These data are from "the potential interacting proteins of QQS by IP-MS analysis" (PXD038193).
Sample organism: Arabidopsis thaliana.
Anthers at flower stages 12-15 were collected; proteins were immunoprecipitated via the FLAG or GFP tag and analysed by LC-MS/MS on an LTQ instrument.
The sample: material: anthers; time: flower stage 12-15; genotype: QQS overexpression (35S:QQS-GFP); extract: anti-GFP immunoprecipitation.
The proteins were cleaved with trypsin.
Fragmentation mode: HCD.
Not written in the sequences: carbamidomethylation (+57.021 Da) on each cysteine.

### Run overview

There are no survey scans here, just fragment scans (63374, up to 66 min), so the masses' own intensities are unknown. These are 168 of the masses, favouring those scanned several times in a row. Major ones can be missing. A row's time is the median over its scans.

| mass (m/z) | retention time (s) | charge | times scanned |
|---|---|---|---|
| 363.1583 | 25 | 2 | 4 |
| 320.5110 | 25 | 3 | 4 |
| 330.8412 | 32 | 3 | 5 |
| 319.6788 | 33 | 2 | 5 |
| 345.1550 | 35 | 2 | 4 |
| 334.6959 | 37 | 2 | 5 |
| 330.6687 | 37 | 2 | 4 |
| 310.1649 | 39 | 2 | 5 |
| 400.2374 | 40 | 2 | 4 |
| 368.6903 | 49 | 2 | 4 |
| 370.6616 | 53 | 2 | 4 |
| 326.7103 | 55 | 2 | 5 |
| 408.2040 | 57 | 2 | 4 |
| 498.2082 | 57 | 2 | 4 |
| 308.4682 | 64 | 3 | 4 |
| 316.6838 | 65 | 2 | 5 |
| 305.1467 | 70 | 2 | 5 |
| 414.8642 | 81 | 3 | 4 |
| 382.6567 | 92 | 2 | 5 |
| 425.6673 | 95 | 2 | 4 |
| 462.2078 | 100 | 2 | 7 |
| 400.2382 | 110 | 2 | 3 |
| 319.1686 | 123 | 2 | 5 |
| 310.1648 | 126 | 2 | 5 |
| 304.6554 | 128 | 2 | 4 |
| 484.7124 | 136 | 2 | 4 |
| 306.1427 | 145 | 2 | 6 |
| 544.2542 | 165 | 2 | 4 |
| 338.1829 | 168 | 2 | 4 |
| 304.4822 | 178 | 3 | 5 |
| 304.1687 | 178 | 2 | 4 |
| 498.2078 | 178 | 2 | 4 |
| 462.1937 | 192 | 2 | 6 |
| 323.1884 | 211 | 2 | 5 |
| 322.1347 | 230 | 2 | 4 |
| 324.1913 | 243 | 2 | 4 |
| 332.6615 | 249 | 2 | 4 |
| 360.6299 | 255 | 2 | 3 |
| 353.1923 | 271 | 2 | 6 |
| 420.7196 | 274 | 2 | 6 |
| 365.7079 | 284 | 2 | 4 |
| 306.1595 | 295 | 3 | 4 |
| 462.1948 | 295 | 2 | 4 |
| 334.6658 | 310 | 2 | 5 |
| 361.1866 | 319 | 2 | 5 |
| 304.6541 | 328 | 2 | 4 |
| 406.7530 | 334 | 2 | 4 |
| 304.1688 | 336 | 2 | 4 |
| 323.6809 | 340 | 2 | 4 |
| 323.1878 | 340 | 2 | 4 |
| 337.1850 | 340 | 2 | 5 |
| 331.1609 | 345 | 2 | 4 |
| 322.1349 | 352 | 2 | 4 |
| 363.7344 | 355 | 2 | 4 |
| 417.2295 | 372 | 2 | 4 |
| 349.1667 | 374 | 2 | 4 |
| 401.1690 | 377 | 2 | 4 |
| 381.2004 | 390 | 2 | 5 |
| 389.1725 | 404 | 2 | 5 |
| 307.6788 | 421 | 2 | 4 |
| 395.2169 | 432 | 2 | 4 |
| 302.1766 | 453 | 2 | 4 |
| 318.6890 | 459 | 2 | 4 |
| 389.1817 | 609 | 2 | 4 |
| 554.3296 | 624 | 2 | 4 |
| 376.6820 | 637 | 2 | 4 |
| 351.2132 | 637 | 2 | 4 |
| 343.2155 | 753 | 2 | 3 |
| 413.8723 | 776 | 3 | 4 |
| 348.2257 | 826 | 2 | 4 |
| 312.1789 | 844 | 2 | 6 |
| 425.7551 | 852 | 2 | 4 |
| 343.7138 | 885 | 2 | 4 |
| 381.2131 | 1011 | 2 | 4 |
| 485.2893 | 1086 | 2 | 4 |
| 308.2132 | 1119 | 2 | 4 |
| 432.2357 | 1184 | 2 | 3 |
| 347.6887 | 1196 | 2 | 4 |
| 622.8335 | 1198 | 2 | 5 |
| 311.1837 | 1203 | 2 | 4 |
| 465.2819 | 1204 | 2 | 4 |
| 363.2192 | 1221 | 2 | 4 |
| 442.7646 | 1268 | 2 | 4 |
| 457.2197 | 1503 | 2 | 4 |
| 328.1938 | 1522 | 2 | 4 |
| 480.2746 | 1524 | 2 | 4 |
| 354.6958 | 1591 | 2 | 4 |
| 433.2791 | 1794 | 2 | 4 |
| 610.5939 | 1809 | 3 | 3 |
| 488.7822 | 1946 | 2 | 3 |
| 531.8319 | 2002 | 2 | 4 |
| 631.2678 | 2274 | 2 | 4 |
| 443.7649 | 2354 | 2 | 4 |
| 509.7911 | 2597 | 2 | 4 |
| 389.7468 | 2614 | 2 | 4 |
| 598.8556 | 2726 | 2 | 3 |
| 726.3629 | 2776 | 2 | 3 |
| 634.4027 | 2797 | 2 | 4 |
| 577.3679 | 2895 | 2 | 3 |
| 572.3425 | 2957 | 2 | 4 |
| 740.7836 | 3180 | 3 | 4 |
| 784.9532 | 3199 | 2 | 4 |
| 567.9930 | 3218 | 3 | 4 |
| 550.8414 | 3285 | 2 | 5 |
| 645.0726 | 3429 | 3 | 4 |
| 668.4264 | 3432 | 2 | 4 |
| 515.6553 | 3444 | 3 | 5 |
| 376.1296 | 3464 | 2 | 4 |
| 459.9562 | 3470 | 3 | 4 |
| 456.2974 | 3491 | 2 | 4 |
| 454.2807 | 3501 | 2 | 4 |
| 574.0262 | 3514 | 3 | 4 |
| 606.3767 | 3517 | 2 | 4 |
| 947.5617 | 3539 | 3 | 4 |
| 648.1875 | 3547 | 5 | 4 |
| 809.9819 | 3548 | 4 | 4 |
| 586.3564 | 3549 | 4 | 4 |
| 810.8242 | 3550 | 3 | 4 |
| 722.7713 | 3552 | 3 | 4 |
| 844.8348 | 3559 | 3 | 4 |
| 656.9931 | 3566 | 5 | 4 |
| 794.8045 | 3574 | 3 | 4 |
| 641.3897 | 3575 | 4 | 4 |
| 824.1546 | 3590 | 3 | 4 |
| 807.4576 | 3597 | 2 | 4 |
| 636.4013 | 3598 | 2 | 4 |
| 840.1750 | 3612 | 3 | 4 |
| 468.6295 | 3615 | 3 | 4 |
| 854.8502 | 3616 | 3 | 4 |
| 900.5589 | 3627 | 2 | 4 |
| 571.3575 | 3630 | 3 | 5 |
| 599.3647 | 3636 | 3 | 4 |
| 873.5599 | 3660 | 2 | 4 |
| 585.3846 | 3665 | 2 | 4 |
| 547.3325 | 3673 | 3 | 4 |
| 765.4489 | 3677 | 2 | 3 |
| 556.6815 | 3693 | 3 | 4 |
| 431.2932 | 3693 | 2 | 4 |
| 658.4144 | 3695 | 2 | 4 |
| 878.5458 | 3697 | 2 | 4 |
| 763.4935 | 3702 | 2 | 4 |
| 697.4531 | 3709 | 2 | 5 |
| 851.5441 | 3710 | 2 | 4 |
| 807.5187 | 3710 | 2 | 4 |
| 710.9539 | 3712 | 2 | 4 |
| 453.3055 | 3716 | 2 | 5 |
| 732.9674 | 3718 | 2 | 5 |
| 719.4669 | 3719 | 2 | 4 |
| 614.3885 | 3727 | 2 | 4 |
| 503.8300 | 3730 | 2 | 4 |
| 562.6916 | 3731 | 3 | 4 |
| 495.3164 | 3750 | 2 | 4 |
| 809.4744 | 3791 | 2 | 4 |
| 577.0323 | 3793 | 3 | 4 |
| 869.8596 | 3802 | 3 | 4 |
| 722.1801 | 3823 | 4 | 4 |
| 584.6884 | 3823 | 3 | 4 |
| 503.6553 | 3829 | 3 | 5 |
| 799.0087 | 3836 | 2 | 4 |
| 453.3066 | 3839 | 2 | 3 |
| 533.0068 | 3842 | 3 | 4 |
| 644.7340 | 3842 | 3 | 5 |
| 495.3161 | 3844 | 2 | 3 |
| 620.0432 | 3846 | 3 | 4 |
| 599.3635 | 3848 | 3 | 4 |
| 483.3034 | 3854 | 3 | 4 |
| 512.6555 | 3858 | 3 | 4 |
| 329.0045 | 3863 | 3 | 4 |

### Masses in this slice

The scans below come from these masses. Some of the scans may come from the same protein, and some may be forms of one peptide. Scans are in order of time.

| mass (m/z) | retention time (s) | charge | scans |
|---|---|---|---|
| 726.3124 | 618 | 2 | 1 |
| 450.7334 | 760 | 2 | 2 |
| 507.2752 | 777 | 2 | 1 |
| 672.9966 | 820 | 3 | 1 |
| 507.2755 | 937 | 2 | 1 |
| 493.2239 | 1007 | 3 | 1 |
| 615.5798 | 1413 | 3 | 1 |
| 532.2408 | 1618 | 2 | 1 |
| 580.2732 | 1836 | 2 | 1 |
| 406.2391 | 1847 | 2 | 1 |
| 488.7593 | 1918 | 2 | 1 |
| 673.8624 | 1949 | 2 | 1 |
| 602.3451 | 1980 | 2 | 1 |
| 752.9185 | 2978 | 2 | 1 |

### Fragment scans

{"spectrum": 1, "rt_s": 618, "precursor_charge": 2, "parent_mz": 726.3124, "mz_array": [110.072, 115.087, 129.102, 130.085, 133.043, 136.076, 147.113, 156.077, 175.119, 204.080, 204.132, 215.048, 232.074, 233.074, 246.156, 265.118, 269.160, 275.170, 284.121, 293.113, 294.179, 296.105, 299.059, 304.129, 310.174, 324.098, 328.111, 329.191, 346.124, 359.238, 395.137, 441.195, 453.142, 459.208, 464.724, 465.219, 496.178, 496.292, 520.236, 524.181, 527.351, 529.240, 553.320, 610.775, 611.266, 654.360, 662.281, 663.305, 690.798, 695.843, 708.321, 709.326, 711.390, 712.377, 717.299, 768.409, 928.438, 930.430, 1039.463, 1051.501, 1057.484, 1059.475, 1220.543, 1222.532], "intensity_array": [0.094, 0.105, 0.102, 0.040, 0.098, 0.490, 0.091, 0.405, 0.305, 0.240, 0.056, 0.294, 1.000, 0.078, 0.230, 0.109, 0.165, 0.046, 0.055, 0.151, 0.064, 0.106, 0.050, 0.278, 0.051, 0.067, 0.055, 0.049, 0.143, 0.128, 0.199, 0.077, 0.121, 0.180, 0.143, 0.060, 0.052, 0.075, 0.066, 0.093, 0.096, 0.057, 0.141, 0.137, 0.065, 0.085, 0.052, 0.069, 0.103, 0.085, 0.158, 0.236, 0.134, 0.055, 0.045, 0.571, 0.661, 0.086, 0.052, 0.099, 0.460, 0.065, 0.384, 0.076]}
Peak assignments: 110.072 imm(H) | 133.043 imm(C(cam)) | 136.076 imm(Y) | 175.119 y1 | 204.080 a2 | 232.074 b2 | 246.156 y2 | 265.118 internal YE-CO | 293.113 internal YE | 296.105 internal CY-CO | 324.098 internal CY | 359.238 y3 | 395.137 b3 | 453.142 internal CYE | 464.724 y9 2+ | 496.292 y4 | 520.236 y10-H2O 2+ | 524.181 b4 | 529.240 y10 2+ | 553.320 y5 | 610.775 y11 2+ | 654.360 y6 | 690.798 y12 2+ | 711.390 y7 | 717.299 precursor-H2O 2+ | 768.409 y8 | 928.438 y9 | 1039.463 y10-H2O | 1057.484 y10 | 1220.543 y11
Best hit: ACYECGGTGHLAR
Assignment confidence: very high, 99%
From: Cold shock domain-containing protein 3 (CSP3, Q94C69)

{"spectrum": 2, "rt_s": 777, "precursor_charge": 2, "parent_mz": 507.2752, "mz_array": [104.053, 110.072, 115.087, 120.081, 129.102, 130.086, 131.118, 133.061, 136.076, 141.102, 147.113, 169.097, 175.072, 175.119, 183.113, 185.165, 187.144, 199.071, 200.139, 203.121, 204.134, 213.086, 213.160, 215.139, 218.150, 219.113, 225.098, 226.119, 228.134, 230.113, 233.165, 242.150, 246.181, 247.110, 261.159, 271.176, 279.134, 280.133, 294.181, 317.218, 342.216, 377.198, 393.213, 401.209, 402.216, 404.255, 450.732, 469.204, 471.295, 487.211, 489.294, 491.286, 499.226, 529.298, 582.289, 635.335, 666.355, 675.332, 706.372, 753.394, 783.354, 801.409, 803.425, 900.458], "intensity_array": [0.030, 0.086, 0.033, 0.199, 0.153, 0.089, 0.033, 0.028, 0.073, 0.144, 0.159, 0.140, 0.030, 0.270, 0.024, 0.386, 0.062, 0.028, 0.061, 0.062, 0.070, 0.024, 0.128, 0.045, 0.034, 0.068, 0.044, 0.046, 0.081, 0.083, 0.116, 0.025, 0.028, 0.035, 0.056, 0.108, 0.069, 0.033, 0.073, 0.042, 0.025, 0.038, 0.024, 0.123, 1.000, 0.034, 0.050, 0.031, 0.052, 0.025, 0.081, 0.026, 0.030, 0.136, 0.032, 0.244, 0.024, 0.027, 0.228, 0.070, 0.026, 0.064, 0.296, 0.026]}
Peak assignments: 110.072 imm(H) | 120.081 imm(F) | 129.102 y1-H2O | 130.086 y1-NH3 | 147.113 y1 | 200.139 y2-H2O | 218.150 y2 | 233.165 a2 | 261.159 b2 | 317.218 y3 | 377.198 y7 2+ | 450.732 y8 2+ | 529.298 y5 | 666.355 y6 | 753.394 y7 | 900.458 y8
Best hit: IFSHPDVAK
Assignment confidence: very high, 99%
From: Glutamine synthetase cytosolic isozyme 1-3 (GLN1-3, Q9LVI8)

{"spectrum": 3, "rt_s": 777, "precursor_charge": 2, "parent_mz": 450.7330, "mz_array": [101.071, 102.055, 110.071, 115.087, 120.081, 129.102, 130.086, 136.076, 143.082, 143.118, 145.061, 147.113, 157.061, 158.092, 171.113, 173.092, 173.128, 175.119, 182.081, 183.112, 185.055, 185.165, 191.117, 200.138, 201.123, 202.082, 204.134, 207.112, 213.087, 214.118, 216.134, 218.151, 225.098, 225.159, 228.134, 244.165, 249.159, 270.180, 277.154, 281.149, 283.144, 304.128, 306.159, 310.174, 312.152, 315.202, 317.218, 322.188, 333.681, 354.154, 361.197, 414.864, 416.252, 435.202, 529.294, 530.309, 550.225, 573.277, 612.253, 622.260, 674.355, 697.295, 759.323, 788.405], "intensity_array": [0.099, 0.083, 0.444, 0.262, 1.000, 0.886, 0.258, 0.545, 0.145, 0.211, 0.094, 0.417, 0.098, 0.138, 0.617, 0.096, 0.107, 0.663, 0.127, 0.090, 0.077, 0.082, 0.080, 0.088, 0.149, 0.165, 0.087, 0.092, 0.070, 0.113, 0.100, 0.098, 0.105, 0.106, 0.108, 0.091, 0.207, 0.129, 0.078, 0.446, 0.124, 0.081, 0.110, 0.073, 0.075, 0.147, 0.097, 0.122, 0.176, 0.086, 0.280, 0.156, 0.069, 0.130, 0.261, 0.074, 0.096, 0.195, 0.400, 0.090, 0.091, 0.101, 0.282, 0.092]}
Compared with scan 2, the neutral mass is about 113.08 Da lighter. Shared peaks include that scan's y1, y2, y3 and y5.
Peak assignments: 110.071 imm(H) | 120.081 imm(F) | 129.102 y1-H2O | 130.086 y1-NH3 | 147.113 y1 | 200.138 y2-H2O | 201.123 y2-NH3 | 207.112 a2 | 218.151 y2 | 312.152 internal PDV | 317.218 y3 | 333.681 y6 2+ | 354.154 b3-H2O | 529.294 y5
Best hit: FSHPDVAK
Assignment confidence: very high, 99%
From: Glutamine synthetase cytosolic isozyme 1-3 (GLN1-3, Q9LVI8)

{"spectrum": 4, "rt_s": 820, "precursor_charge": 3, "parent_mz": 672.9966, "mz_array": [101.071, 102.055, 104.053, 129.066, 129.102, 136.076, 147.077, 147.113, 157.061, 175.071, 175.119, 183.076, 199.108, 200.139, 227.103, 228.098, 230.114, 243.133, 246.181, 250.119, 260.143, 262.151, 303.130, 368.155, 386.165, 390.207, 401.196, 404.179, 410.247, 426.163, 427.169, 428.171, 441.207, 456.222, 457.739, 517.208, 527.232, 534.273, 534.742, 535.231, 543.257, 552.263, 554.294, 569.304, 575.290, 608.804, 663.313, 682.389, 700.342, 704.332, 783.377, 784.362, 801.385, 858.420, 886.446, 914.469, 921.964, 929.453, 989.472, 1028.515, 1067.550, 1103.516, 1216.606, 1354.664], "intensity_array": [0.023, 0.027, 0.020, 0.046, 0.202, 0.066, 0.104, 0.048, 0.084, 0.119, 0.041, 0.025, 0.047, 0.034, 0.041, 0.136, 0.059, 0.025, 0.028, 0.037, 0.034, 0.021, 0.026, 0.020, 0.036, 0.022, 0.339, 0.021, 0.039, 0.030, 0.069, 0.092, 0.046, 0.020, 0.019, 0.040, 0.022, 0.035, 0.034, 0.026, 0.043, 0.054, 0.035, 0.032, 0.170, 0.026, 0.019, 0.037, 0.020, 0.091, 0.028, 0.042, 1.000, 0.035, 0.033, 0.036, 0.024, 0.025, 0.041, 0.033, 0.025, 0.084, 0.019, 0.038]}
Peak assignments: 101.071 imm(Q) | 102.055 imm(E) | 104.053 imm(M) | 129.066 internal AG | 147.077 a2 | 157.061 b2-H2O | 175.071 b2 | 175.119 y1 | 199.108 internal PT | 227.103 internal PE | 228.098 b3-H2O | 230.114 internal TQ | 260.143 internal MK | 262.151 y2 | 303.130 b4 | 386.165 b5-H2O | 390.207 y3 | 401.196 y7 2+ | 404.179 b5 | 441.207 internal PTQN | 457.739 y8 2+ | 517.208 b6-H2O | 543.257 b11-H2O 2+ | 552.263 b11 2+ | 554.294 internal PTQNL | 575.290 y5 | 608.804 b12 2+ | 663.313 b7 | 704.332 y6 | 783.377 y7-H2O | 784.362 y7-NH3 | 801.385 y7 | 886.446 y16 2+ | 914.469 y8 | 921.964 y17 2+ | 989.472 b10 | 1028.515 y9 | 1103.516 b11 | 1216.606 b12 | 1354.664 y12
Best hit: SSAGTMKPTQNLPEGQQSR
Assignment confidence: very high, 99%
From: Rhodanese-like domain-containing protein 14, chloroplastic (At4g27700, Q94A65)

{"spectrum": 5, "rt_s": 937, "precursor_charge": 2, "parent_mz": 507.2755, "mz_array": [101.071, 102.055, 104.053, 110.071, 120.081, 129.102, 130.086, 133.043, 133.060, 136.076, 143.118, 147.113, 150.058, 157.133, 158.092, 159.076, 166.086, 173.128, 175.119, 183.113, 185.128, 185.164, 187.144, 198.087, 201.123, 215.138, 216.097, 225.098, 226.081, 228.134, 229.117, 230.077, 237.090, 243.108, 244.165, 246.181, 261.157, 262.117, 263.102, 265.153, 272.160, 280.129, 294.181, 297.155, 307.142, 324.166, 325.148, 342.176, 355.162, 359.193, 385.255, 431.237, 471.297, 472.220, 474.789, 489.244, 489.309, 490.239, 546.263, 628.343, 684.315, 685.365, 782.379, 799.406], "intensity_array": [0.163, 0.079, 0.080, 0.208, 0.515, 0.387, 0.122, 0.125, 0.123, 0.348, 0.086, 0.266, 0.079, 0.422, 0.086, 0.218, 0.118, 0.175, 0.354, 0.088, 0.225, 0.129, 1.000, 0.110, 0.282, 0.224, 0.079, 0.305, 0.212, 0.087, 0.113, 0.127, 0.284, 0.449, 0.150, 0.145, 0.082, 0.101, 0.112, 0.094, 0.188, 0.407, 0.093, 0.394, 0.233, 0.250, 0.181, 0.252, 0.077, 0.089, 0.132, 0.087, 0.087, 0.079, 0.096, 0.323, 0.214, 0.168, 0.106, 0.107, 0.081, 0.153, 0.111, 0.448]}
Peak assignments: 158.092 y1-NH3 | 175.119 y1 | 187.144 a2 | 215.138 b2 | 342.176 internal INGG | 385.255 y3 | 628.343 y6 | 685.365 y7 | 782.379 y8-NH3 | 799.406 y8
Best hit: TINGGADLPR
Assignment confidence: high, 90%
From: ARF guanine-nucleotide exchange factor GNL1 (GNL1, Q9FLY5)

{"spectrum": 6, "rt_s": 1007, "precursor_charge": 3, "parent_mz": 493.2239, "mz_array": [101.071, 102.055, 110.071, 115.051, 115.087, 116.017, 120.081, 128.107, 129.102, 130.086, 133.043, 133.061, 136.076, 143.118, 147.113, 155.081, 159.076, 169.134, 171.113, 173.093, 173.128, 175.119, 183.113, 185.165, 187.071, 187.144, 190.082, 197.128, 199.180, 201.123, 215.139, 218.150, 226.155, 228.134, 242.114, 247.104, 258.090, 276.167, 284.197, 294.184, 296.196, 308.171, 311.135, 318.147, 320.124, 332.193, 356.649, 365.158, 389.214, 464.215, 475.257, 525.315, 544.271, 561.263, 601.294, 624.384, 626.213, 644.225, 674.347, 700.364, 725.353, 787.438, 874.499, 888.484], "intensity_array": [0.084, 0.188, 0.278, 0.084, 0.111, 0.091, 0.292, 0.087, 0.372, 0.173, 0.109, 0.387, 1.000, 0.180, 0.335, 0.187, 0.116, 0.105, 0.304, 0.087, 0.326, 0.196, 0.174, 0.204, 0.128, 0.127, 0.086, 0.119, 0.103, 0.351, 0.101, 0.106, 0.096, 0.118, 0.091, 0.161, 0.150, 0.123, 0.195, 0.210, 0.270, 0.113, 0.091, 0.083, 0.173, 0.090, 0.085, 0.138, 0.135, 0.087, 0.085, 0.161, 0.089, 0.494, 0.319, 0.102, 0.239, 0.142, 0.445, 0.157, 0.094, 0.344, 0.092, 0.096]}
Peak assignments: 102.055 imm(E) | 110.071 imm(H) | 129.102 y1-H2O | 130.086 y1-NH3 | 133.043 imm(C(cam)) | 136.076 imm(Y) | 147.113 y1 | 201.123 y2-NH3 | 218.150 y2 | 258.090 b2 | 308.171 internal GHL | 525.315 y5 | 624.384 y6
Best hit: PCYSCGEVGHLAK
Assignment confidence: moderate, 80%
Other possibilities: something unlisted, very low, 20%
From: Cold shock domain-containing protein 3 (CSP3, Q94C69), if the peptide is right

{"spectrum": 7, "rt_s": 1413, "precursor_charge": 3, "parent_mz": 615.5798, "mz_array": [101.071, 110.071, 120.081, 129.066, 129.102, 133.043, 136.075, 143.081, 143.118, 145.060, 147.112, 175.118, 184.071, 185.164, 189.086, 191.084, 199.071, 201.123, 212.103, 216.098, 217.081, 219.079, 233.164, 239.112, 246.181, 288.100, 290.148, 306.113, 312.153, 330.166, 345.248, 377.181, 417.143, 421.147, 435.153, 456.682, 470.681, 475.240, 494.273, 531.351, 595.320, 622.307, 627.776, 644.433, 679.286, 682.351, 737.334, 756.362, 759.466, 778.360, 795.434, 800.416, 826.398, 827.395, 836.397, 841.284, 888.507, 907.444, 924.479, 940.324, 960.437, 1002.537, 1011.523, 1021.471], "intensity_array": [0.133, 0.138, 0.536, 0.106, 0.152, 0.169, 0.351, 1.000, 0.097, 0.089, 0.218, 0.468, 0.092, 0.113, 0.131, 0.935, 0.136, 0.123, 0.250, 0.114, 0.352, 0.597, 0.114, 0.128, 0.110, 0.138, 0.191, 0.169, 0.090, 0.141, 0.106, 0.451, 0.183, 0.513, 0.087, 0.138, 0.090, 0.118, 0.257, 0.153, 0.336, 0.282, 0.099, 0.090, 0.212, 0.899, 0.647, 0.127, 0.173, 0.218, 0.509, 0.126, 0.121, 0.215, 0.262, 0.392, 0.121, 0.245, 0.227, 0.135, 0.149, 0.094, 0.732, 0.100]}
Peak assignments: 110.071 imm(H) | 120.081 imm(F) | 133.043 imm(C(cam)) | 136.075 imm(Y) | 145.060 b2 | 175.118 y1 | 184.071 b3-H2O | 627.776 y11 2+ | 800.416 y8 | 960.437 y9
Best hit: GSGGDGCYMCGGVGHFAR
Assignment confidence: high, 90%
From: Cold shock domain-containing protein 3 (CSP3, Q94C69)
Looks chimeric with: SMSELSTGYVR (2+, m/z 615.30): 219.079 b2 | 306.113 b3 | 435.153 b4 | 494.273 y4 | 595.320 y5 | 682.351 y6 | 795.434 y7 | 924.479 y8

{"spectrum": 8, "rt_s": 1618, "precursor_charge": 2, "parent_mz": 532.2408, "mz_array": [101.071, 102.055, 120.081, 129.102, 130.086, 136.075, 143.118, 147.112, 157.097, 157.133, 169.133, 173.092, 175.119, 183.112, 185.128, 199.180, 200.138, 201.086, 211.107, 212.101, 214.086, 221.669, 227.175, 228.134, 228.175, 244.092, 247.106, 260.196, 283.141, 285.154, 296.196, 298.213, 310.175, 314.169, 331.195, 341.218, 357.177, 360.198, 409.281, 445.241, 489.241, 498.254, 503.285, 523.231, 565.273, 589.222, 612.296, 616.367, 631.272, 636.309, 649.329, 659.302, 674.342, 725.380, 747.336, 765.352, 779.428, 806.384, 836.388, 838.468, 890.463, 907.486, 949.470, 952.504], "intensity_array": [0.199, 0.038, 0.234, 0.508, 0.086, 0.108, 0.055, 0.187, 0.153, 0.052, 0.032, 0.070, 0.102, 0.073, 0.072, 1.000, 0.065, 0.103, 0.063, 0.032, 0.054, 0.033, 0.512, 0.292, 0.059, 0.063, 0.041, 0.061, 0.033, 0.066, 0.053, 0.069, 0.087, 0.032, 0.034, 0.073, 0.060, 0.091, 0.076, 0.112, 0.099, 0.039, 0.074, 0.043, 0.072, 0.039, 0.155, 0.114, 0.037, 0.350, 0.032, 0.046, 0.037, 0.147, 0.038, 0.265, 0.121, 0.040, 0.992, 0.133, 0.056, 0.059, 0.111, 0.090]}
Peak assignments: 101.071 a1 | 102.055 imm(E) | 120.081 imm(F) | 129.102 y1-H2O | 130.086 y1-NH3 | 136.075 imm(Y) | 147.112 y1 | 310.175 y2 | 523.231 precursor-H2O 2+ | 589.222 b5-H2O | 659.302 y5 | 806.384 y6
Best hit: QEFSDFYK
Assignment confidence: high, 90%
From: 26S proteasome non-ATPase regulatory subunit 13 homolog A (RPN9A, Q8RWF0)
Looks chimeric with: GVQYLNEIK (2+, m/z 532.29): 157.097 b2 | 260.196 y2 | 285.154 b3 | 503.285 y4 | 616.367 y5 | 779.428 y6 | 907.486 y7

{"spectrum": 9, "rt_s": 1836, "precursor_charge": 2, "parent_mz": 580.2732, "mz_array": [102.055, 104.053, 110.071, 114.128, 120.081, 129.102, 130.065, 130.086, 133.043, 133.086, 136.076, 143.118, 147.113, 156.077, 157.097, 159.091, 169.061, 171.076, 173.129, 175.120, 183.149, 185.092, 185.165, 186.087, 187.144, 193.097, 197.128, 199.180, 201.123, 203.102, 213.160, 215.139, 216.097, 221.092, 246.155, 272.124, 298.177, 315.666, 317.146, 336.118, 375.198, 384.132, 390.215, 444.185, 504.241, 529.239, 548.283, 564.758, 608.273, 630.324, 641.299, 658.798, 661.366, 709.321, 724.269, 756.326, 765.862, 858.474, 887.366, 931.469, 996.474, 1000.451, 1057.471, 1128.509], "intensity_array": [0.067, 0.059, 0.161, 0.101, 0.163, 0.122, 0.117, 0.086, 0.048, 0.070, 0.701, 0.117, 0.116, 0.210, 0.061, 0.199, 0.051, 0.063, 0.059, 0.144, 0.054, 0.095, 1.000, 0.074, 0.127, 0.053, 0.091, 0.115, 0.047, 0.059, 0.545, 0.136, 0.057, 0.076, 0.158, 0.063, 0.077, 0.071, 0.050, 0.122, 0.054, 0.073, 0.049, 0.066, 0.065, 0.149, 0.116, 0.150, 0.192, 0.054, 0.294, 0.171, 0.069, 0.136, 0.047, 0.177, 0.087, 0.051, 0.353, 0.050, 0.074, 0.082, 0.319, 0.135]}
Peak assignments: 129.102 y1-H2O | 130.086 y1-NH3 | 136.076 imm(Y) | 147.113 y1 | 159.091 imm(W) | 193.097 a2 | 221.092 b2 | 336.118 b3 | 390.215 y3 | 548.283 y5 | 661.366 y6 | 996.474 y9
Best hit: YGDYISAGWK
Assignment confidence: very high, 99%
From: ARF guanine-nucleotide exchange factor GNL1 (GNL1, Q9FLY5)

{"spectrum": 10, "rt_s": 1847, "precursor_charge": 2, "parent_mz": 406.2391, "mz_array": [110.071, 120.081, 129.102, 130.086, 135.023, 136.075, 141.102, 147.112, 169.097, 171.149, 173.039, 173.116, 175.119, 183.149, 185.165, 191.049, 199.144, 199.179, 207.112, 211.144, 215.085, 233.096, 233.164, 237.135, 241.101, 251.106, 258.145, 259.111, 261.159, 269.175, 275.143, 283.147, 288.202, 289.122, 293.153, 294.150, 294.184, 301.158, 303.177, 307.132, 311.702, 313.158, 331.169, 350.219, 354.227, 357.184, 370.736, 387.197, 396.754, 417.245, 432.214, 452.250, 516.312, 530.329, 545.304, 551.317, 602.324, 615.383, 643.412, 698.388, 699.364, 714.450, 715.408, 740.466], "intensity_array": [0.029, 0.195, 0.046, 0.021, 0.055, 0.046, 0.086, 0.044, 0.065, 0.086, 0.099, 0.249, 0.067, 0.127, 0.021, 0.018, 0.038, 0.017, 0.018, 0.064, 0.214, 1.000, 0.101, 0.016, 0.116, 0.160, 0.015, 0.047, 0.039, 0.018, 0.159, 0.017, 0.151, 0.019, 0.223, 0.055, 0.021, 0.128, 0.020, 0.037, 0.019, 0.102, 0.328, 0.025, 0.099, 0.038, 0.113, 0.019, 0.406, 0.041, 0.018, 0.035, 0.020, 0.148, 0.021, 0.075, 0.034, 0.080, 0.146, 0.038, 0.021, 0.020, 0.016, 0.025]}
Peak assignments: 120.081 imm(F) | 129.102 y1-H2O | 130.086 y1-NH3 | 147.112 y1 | 233.164 a2 | 261.159 b2 | 294.184 y2 | 417.245 b4 | 452.250 y4 | 551.317 y5 | 698.388 y6
Best hit: LFVGTFK
Assignment confidence: high, 90%
From: ARF guanine-nucleotide exchange factor GNL1 (GNL1, Q9FLY5)

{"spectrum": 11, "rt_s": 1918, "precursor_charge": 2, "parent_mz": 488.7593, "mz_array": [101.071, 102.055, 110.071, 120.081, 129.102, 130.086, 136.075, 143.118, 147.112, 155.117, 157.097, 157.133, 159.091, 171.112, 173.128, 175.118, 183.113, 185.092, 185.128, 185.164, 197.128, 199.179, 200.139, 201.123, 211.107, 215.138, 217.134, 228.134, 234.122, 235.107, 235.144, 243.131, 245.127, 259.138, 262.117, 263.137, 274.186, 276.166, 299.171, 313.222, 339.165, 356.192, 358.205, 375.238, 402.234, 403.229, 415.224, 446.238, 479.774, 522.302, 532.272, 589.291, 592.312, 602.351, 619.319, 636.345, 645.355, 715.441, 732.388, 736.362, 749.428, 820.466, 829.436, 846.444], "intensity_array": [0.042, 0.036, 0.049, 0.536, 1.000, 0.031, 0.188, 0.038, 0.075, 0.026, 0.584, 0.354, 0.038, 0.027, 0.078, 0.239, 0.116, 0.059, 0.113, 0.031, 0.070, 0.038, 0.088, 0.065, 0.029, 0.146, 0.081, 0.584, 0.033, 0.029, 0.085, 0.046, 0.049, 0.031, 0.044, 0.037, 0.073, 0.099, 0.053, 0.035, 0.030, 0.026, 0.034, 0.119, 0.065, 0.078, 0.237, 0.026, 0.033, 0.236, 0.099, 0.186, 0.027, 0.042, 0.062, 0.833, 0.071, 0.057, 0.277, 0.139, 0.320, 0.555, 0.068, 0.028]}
Peak assignments: 102.055 imm(E) | 120.081 imm(F) | 175.118 y1 | 217.134 a2 | 245.127 b2 | 274.186 y2 | 403.229 y3 | 415.224 y7 2+ | 532.272 y4 | 645.355 y5 | 732.388 y6 | 829.436 y7
Best hit: FPSLEEVR
Assignment confidence: very high, 99%
From: Molybdopterin synthase sulfur carrier subunit (At4g10100, Q9S7A3)
Looks chimeric with: GVAINFVTR (2+, m/z 488.78): 157.097 b2 | 228.134 b3 | 276.166 y2 | 522.302 y4 | 636.345 y5 | 749.428 y6 | 820.466 y7

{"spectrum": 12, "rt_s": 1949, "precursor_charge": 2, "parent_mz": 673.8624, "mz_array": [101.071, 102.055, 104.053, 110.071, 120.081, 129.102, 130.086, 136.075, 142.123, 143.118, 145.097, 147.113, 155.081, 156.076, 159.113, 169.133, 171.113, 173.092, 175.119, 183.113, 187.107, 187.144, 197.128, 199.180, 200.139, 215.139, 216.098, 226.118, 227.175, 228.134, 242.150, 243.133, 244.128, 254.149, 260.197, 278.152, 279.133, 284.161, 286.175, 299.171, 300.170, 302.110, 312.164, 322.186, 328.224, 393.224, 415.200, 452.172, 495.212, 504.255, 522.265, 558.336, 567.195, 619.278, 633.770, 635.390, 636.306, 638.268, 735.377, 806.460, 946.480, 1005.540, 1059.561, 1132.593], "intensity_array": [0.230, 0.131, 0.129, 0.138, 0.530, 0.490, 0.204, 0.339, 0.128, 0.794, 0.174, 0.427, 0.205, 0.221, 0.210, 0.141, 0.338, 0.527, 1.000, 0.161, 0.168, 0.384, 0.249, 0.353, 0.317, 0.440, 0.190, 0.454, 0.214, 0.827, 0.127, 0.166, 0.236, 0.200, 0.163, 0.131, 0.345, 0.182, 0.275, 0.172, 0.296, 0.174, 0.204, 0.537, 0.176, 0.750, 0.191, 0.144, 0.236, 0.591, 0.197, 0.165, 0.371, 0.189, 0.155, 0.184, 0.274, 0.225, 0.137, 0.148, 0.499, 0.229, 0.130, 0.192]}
Peak assignments: 101.071 imm(Q) | 129.102 y1-H2O | 130.086 y1-NH3 | 147.113 y1 | 187.144 a2 | 197.128 b2-H2O | 215.139 b2 | 284.161 b3-H2O | 946.480 y8 | 1132.593 y10
Best hit: LTSVDDIQNLTK
Assignment confidence: high, 90%
From: Protein phosphatase 1 regulatory inhibitor subunit PPP1R7 homolog (At5g19680, Q84WJ9)

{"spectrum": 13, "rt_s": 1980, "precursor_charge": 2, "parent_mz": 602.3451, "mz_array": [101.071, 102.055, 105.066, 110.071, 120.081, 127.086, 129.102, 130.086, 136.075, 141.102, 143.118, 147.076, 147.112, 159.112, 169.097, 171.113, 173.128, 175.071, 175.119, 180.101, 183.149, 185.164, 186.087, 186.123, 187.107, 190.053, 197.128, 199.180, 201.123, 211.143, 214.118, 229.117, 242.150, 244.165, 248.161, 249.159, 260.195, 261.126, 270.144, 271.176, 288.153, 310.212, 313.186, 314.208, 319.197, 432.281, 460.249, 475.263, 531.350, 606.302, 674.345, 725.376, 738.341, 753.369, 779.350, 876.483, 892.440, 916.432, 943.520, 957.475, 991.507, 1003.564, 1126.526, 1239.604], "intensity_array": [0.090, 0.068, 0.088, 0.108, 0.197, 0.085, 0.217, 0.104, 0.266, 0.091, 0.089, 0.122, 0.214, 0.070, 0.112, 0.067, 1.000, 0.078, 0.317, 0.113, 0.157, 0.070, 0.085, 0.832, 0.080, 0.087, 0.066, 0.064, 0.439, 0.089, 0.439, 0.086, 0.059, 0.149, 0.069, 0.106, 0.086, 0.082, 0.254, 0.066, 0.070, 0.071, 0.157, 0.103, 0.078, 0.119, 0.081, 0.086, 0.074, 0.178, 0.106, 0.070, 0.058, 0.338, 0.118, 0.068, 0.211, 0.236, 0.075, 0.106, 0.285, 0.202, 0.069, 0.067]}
Peak assignments: 102.055 imm(E) | 129.102 y1-H2O | 130.086 y1-NH3 | 147.112 y1 | 173.128 a2 | 201.123 b2 | 248.161 y2 | 314.208 y6-NH3 2+ | 319.197 y3 | 432.281 y4 | 531.350 y5 | 1003.564 y9
Best hit: TVEETLVLATK
Assignment confidence: very high, 99%
From: ARF guanine-nucleotide exchange factor GNL1 (GNL1, Q9FLY5)

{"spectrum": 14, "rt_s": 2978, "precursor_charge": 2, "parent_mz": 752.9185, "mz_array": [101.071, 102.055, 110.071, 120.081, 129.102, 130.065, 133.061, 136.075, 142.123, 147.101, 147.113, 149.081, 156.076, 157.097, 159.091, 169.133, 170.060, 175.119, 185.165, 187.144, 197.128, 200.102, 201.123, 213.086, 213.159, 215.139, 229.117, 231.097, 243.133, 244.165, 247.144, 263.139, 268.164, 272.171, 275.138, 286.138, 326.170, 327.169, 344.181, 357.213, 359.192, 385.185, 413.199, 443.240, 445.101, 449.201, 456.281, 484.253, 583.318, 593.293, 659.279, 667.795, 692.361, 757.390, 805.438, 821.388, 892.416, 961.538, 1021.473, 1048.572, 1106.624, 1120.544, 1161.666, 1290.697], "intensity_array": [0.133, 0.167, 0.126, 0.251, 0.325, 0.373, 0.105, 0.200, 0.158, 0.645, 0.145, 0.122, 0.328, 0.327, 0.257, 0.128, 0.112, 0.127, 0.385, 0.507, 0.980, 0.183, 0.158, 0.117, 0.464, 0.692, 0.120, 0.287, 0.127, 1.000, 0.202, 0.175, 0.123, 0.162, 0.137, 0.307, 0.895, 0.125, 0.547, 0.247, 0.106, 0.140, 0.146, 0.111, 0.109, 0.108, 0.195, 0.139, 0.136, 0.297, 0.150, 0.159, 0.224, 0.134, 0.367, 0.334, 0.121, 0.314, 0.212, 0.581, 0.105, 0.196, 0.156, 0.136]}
Peak assignments: 102.055 imm(E) | 120.081 imm(F) | 129.102 y1-H2O | 147.113 y1 | 157.097 internal GV | 185.165 internal VI-CO | 187.144 a2 | 197.128 b2-H2O | 201.123 internal IS | 213.086 internal DP | 213.159 internal VI | 215.139 b2 | 231.097 internal TE | 243.133 internal EI | 244.165 y2 | 326.170 b3-H2O | 344.181 b3 | 357.213 internal ISGV | 359.192 y3 | 449.201 internal VSFD | 593.293 y5 | 692.361 y6 | 805.438 y7 | 961.538 y9 | 1048.572 y10 | 1161.666 y11 | 1290.697 y12
Best hit: ITEISGVIVSFDPK
Assignment confidence: very high, 99%
From: Glutamine synthetase cytosolic isozyme 1-3 (GLN1-3, Q9LVI8)

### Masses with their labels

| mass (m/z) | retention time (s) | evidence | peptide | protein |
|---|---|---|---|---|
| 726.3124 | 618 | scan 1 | ACYECGGTGHLAR | CSP3 |
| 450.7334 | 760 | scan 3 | FSHPDVAK | GLN1-3 |
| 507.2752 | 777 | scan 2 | IFSHPDVAK | GLN1-3 |
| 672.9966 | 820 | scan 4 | SSAGTMKPTQNLPEGQQSR | At4g27700 |
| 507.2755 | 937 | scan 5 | TINGGADLPR | GNL1 |
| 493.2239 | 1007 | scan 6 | PCYSCGEVGHLAK (uncertain) | CSP3, if the peptide is right |
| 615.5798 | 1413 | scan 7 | GSGGDGCYMCGGVGHFAR | CSP3 |
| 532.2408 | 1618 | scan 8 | QEFSDFYK | RPN9A |
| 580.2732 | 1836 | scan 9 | YGDYISAGWK | GNL1 |
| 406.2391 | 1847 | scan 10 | LFVGTFK | GNL1 |
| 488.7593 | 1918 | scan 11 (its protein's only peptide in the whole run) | FPSLEEVR | At4g10100 (rests on one peptide) |
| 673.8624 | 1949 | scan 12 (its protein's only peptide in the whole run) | LTSVDDIQNLTK | At5g19680 (rests on one peptide) |
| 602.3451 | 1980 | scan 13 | TVEETLVLATK | GNL1 |
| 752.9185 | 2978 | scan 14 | ITEISGVIVSFDPK | GLN1-3 |

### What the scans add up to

- Scans 1 and 7: 2 peptides of Cold shock domain-containing protein 3 (CSP3, Q94C69). These scans cover residues 192-209 and 253-265 of its 301 residues. Scan 6 may belong here too.
- Scans 2, 3 and 14: 3 peptides of Glutamine synthetase cytosolic isozyme 1-3 (GLN1-3, Q9LVI8). These scans cover residues 113-121 and 224-237 of its 354 residues.
- Scans 5, 9, 10 and 13: 4 peptides of ARF guanine-nucleotide exchange factor GNL1 (GNL1, Q9FLY5). These scans cover residues 648-654, 721-730, 883-892 and 1310-1320 of its 1443 residues.